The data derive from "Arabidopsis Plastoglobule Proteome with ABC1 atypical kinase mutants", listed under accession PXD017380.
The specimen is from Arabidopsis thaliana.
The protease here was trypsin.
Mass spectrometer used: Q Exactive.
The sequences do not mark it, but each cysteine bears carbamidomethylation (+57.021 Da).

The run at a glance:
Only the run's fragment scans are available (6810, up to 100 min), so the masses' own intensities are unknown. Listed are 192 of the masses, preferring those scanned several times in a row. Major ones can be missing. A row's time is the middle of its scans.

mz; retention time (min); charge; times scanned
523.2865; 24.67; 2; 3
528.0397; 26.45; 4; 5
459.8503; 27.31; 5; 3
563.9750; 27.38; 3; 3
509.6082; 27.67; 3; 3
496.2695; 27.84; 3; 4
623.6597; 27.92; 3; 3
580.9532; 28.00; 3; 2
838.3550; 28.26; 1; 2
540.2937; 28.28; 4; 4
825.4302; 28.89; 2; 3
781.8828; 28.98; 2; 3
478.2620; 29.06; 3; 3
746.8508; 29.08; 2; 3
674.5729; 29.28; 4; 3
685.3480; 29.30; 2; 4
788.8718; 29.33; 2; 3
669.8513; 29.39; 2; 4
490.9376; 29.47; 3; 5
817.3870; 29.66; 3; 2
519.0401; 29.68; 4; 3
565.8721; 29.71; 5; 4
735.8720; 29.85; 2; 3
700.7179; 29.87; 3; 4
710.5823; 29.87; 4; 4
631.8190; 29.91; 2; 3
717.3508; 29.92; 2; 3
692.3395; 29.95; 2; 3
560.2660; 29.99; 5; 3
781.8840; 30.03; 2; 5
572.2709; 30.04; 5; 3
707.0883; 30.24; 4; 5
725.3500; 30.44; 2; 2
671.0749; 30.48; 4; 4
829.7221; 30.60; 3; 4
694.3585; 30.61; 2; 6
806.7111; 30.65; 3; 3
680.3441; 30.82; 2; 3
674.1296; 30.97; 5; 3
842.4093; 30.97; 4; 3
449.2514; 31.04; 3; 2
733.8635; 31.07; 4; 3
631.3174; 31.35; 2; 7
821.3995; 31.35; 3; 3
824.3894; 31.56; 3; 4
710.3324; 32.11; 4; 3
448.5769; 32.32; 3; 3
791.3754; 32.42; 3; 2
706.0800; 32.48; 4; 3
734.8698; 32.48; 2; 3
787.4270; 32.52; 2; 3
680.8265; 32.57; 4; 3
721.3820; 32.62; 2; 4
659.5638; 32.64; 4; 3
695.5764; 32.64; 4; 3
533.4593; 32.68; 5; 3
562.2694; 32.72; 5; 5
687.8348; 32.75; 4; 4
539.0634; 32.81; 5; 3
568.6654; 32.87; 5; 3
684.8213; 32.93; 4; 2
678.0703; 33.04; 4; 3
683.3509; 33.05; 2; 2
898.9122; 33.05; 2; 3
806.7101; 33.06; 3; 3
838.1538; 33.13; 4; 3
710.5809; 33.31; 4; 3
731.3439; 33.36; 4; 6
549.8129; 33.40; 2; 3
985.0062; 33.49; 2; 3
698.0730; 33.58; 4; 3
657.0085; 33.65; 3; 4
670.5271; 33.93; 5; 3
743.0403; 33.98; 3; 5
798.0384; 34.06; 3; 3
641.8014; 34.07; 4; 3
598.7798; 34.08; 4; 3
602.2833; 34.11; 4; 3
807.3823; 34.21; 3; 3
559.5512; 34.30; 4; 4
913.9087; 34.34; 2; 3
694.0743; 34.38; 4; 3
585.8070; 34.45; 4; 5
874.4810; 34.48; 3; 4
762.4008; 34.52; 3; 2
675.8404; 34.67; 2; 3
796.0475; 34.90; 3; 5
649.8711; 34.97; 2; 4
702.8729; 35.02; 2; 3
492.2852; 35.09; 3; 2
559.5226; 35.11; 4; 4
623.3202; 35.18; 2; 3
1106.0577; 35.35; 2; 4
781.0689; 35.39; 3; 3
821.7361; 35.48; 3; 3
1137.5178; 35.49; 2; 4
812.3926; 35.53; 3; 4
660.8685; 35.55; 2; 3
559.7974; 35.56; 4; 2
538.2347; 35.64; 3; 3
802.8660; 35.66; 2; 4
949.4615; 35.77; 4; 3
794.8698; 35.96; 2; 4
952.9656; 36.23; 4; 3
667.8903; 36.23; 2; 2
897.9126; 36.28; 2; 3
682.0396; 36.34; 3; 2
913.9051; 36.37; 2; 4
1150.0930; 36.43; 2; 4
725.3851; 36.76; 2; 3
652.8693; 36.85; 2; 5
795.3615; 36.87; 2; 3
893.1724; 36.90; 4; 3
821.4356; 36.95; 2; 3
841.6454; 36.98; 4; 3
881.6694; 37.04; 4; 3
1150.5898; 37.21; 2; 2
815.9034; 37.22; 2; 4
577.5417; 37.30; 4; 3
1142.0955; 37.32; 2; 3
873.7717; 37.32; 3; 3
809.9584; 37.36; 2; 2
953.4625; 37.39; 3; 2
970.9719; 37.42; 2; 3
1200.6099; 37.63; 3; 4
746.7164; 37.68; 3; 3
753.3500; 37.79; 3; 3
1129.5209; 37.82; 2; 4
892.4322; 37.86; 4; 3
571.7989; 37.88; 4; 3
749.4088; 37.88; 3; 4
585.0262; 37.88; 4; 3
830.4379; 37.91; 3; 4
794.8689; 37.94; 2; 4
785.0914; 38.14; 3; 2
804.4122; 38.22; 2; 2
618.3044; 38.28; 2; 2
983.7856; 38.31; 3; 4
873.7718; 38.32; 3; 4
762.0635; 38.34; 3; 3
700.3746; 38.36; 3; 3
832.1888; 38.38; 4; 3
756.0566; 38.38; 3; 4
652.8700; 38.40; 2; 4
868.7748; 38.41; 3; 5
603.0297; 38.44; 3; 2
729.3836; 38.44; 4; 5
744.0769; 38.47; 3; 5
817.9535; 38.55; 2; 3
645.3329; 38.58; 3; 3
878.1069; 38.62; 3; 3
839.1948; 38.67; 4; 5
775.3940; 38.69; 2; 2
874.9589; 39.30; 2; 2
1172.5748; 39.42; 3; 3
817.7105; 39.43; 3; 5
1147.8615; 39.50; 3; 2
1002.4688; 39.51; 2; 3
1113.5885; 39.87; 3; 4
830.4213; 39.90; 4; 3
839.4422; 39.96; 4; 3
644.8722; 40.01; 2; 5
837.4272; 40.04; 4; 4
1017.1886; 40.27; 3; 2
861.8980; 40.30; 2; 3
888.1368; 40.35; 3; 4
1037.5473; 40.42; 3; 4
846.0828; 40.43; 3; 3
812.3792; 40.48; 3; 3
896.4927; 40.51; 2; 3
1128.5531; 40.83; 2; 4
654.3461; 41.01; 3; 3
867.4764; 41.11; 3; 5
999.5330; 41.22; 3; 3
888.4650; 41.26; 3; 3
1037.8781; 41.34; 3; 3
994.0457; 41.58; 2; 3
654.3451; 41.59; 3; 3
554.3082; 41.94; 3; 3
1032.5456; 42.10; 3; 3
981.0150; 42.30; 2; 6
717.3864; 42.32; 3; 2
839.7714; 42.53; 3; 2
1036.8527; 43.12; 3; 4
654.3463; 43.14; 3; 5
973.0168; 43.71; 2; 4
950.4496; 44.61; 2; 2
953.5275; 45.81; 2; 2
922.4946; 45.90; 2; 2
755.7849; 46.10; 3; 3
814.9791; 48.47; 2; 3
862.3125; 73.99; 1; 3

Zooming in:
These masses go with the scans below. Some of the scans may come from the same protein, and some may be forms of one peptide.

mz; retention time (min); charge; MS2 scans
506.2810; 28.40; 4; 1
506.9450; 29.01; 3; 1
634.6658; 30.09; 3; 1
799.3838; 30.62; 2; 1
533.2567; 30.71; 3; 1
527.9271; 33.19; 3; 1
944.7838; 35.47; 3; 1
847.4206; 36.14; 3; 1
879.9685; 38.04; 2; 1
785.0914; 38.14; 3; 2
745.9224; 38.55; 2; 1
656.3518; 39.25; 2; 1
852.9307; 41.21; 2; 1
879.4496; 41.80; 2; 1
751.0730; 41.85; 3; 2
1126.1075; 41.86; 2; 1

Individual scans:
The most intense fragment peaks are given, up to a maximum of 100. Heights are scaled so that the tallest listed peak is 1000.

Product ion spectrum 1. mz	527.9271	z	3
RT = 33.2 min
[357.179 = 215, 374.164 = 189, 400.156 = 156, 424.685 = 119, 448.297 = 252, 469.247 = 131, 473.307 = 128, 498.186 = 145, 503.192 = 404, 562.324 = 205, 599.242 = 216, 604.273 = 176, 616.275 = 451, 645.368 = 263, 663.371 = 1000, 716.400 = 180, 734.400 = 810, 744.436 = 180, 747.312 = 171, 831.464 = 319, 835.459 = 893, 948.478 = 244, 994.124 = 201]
Peptide matches:
1) MQNELMTATNSLTK [highly likely]
Peak annotations:
357.179 internal NEL
503.192 b4
562.324 y5
599.242 b5-NH3
616.275 b5
645.368 y6-H2O
663.371 y6
716.400 y7-H2O
734.400 y7
747.312 b6
835.459 y8
948.478 y9-H2O

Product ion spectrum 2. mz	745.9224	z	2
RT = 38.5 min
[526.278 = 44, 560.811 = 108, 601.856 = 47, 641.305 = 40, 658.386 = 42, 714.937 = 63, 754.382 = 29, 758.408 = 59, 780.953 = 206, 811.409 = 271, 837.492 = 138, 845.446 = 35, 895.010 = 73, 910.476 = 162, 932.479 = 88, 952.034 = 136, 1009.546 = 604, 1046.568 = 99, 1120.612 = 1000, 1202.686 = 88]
Peptide matches:
1) SLGIPLVGLDTH[+15.9949]PR [less likely]
2) SLGIPLVGLDTHP[+15.9949]R [less likely]
Localization is not certain.
Peak annotations (first sequence):
526.278 y4
560.811 y10++
641.305 y5
754.382 y6
811.409 y7
910.476 y8
1120.612 y10

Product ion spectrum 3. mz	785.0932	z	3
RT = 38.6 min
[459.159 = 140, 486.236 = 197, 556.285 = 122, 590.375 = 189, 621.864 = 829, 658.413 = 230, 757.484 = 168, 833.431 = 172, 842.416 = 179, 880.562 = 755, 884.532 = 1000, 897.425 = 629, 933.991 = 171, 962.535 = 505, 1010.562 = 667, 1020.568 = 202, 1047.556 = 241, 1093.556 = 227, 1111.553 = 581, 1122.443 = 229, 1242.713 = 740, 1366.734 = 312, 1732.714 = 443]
Peptide matches:
1) HIGM[+15.9949]IAGGSGITPM[+15.9949]LQVIDAIVK [about even]
Peak annotations:
486.236 internal PM[+15.9949]LQ
556.285 b12++
621.864 y11++
658.413 y6
757.484 y7
833.431 b10-CH4SO
897.425 b10
1047.556 b12-CH4SO
1093.556 b12-H2O
1111.553 b12
1242.713 y11

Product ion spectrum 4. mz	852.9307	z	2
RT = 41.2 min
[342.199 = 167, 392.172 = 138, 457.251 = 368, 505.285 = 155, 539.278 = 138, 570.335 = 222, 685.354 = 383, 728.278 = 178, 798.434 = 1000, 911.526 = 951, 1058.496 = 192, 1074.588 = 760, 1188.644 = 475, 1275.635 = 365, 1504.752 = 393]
Peptide matches:
1) VTDNSNYIIDLYFK [almost certain]
Peak annotations:
457.251 y3
570.335 y4
685.354 y5
798.434 y6
911.526 y7
1074.588 y8
1188.644 y9
1504.752 y12

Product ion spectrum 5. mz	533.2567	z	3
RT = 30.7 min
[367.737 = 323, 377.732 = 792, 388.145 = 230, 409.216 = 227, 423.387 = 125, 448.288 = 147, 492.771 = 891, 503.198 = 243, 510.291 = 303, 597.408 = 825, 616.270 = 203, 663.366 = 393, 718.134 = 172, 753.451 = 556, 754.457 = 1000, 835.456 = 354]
Relative to scan 1, this peptide measures about 15.99 Da heavier. Recurring here: that scan's b4, b5, y6 and y8.
Peptide matches:
1) MQNELM[+15.9949]TATNSLTK [highly likely]
Peak annotations:
503.198 b4
616.270 b5
663.366 y6
835.456 y8

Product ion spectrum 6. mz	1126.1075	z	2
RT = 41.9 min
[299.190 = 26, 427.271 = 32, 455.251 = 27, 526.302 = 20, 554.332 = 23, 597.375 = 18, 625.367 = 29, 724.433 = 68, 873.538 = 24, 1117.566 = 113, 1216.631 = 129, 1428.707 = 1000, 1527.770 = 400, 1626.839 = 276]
Peptide matches:
1) AVGVQGLVVPDVPLEETEMLR [highly likely]
Peak annotations:
597.375 a7
625.367 b7
724.433 b8
1117.566 y9
1216.631 y10
1428.707 y12
1527.770 y13
1626.839 y14

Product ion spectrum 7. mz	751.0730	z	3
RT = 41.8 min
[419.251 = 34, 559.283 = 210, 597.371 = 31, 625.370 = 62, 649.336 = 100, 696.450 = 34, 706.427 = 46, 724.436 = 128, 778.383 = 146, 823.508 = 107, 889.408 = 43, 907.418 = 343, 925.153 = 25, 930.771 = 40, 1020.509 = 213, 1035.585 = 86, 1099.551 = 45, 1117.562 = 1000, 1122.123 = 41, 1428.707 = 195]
Same neutral mass as scan 6, in a different charge state and at about the same time. The peaks in common include scan 6's b7, b8, y9 and y12.
Peptide matches:
1) AVGVQGLVVPDVPLEETEMLR [almost certain]
Peak annotations:
559.283 y9++
597.371 a7
625.370 b7
649.336 y5
706.427 b8-H2O
724.436 b8
778.383 y6
823.508 b9
889.408 y7-H2O
907.418 y7
1020.509 y8
1035.585 b11
1099.551 y9-H2O
1117.562 y9
1428.707 y12

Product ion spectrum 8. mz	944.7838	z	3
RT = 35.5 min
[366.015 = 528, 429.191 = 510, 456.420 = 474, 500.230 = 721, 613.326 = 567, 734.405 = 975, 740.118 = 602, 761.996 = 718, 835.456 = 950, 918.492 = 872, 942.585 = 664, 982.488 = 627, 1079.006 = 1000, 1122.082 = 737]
Peptide matches:
1) ALEEGIEAYDKM[+15.9949]QNELM[+15.9949]TATNSLTK [about even]
Peak annotations:
500.230 b5
613.326 b6
734.405 y7
835.456 y8
918.492 y9-CH4SO
982.488 y9

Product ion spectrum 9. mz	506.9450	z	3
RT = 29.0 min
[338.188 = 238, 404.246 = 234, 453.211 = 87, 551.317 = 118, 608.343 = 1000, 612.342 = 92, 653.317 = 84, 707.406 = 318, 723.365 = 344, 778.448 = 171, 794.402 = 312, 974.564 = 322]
Peptide matches:
1) EATDKPVAVGFGISK [highly likely]
Peak annotations:
404.246 y4
551.317 y5
608.343 y6
707.406 y7
723.365 b7-H2O
778.448 y8
794.402 b8-H2O
974.564 y10

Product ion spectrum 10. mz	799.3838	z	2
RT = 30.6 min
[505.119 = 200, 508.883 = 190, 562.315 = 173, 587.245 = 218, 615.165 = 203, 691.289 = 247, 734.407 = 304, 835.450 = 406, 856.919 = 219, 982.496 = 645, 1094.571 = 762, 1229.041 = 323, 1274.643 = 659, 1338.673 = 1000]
Compared with scan 1, the neutral mass is about 15.99 Da heavier. Shared peaks include that scan's y5, y7 and y8.
Peptide matches:
1) MQNELM[+15.9949]TATNSLTK [highly likely]
Peak annotations:
562.315 y5
734.407 y7
835.450 y8
982.496 y9
1338.673 y12

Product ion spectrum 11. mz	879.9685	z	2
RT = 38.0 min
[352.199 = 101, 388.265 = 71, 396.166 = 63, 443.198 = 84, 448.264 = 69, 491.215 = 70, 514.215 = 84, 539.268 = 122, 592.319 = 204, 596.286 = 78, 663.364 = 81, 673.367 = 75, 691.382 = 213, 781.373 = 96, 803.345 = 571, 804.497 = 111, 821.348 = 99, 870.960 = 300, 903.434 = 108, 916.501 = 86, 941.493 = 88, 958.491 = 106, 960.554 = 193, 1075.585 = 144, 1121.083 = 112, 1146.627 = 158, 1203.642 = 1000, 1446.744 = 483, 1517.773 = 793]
Peptide matches:
1) QIAGWGADGVIVGSAMVK [almost certain]
Peak annotations:
352.199 b4-H2O
448.264 y4
539.268 b5-NH3
592.319 y6
596.286 b6-NH3
673.367 y7-H2O
691.382 y7
781.373 b8-H2O
870.960 p-H2O++
960.554 y10
1075.585 y11
1146.627 y12
1203.642 y13
1446.744 y15
1517.773 y16

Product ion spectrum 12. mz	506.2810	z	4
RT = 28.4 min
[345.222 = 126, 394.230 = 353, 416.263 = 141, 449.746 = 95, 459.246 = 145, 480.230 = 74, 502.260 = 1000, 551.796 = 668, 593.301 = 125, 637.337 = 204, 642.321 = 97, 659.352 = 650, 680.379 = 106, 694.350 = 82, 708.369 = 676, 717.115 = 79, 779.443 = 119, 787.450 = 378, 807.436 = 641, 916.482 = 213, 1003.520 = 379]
Peptide matches:
1) ITLHGDAVLVSEKDQAAVR [almost certain]
Peak annotations:
345.222 y3
394.230 y7++
416.263 y4
449.746 y8-H2O++
502.260 y9++
551.796 y10++
637.337 b6
642.321 y6-NH3
659.352 y6
680.379 a7
708.369 b7
779.443 a8
787.450 y7
807.436 b8
916.482 y8
1003.520 y9

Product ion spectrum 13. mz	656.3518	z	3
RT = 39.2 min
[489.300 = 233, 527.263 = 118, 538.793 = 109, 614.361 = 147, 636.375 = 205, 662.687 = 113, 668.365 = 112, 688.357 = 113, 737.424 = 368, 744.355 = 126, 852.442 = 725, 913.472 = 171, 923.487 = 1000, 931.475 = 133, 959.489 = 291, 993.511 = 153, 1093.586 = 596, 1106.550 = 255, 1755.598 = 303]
Peptide matches:
1) SLSTSSPTLGLADTFTQLK [highly likely]
Peak annotations:
489.300 y4
538.793 y10-NH3++
636.375 y5
737.424 y6
852.442 y7
913.472 b10-H2O
923.487 y8
931.475 b10
1093.586 y10

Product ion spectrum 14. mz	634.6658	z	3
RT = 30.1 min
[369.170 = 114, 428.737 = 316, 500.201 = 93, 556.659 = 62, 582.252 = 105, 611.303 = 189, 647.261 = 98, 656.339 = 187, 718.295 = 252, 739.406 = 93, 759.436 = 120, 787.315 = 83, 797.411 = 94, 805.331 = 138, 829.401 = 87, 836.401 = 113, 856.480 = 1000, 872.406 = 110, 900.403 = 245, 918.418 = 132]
Peptide matches:
1) M[+15.9949]SQHFASLKPGDVLEVK [highly likely]
Peak annotations:
428.737 y8++
500.201 b4
611.303 internal PGDVLE
647.261 b5
718.295 b6
759.436 y7
787.315 b7-H2O
805.331 b7
856.480 y8
900.403 b8-H2O
918.418 b8

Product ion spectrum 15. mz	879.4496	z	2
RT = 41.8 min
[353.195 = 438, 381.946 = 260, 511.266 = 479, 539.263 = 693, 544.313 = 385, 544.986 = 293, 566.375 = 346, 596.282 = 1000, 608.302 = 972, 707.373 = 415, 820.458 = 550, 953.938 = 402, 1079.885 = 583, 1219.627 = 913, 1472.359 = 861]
Peptide matches:
1) [-17.0265]-QIAGWGADGVIVGSAM[+15.9949]VK [highly likely]
Peak annotations:
511.266 a5
539.263 b5
596.282 b6
608.302 y6
707.373 y7
820.458 y8
1219.627 y13

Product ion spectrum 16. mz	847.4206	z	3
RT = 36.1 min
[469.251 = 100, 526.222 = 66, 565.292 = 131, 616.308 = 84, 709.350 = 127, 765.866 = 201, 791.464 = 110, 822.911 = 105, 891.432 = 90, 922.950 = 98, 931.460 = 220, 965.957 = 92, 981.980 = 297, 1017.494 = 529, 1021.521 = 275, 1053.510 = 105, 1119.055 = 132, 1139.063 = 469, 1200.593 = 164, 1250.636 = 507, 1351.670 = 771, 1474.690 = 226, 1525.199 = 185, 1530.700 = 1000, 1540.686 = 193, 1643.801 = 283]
Peptide matches:
1) YVSGVATAFLGSGEFSKEEYQAAK selected as M+1 [highly likely]
Peak annotations:
709.350 y6
765.866 y14++
922.950 y17-NH3++
931.460 y17++
981.980 y18++
1017.494 y19++
1053.510 y9
1139.063 y22++
1200.593 y10
1530.700 y14
1643.801 y15

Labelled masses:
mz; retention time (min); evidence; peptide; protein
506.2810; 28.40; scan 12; ITLHGDAVLVSEKDQAAVR; HOZ
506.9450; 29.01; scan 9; EATDKPVAVGFGISK; TSA1
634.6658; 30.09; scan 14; M[+15.9949]SQHFASLKPGDVLEVK; CBR2
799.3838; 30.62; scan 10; MQNELM[+15.9949]TATNSLTK; Dimethylallyl, adenosine tRNA methylthiotransferase (Q8VY70)
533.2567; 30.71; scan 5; MQNELM[+15.9949]TATNSLTK; Dimethylallyl, adenosine tRNA methylthiotransferase (Q8VY70)
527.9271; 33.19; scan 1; MQNELMTATNSLTK; Dimethylallyl, adenosine tRNA methylthiotransferase (Q8VY70)
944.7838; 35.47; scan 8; ALEEGIEAYDKM[+15.9949]QNELM[+15.9949]TATNSLTK (uncertain); Dimethylallyl, adenosine tRNA methylthiotransferase (Q8VY70), if the peptide is right
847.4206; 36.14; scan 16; YVSGVATAFLGSGEFSKEEYQAAK selected as M+1; HOZ
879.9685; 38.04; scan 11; QIAGWGADGVIVGSAMVK; TSA1
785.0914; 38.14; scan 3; HIGM[+15.9949]IAGGSGITPM[+15.9949]LQVIDAIVK (uncertain); CBR2, if the peptide is right
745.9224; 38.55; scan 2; SLGIPLVGLDTH[+15.9949]PR (only a guess); RPI3, if the peptide is right
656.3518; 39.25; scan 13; SLSTSSPTLGLADTFTQLK; TSA1
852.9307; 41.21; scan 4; VTDNSNYIIDLYFK; RPI3
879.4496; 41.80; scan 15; [-17.0265]-QIAGWGADGVIVGSAM[+15.9949]VK; TSA1
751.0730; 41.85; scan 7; AVGVQGLVVPDVPLEETEMLR; TSA1
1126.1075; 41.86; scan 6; AVGVQGLVVPDVPLEETEMLR; TSA1

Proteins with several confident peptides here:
- Scans 6, 7, 9, 11, 13 and 15: 4 peptides of Tryptophan synthase alpha chain, chloroplastic (TSA1, Q42529). These scans cover residues 41-59, 166-186, 248-262 and 268-285 of its 312 residues.
- Scans 12 and 16: 2 peptides of Non-canonical heme oxygenase HOZ, chloroplastic (HOZ, Q8LDU1). These scans cover residues 161-179 and 209-232 of its 321 residues.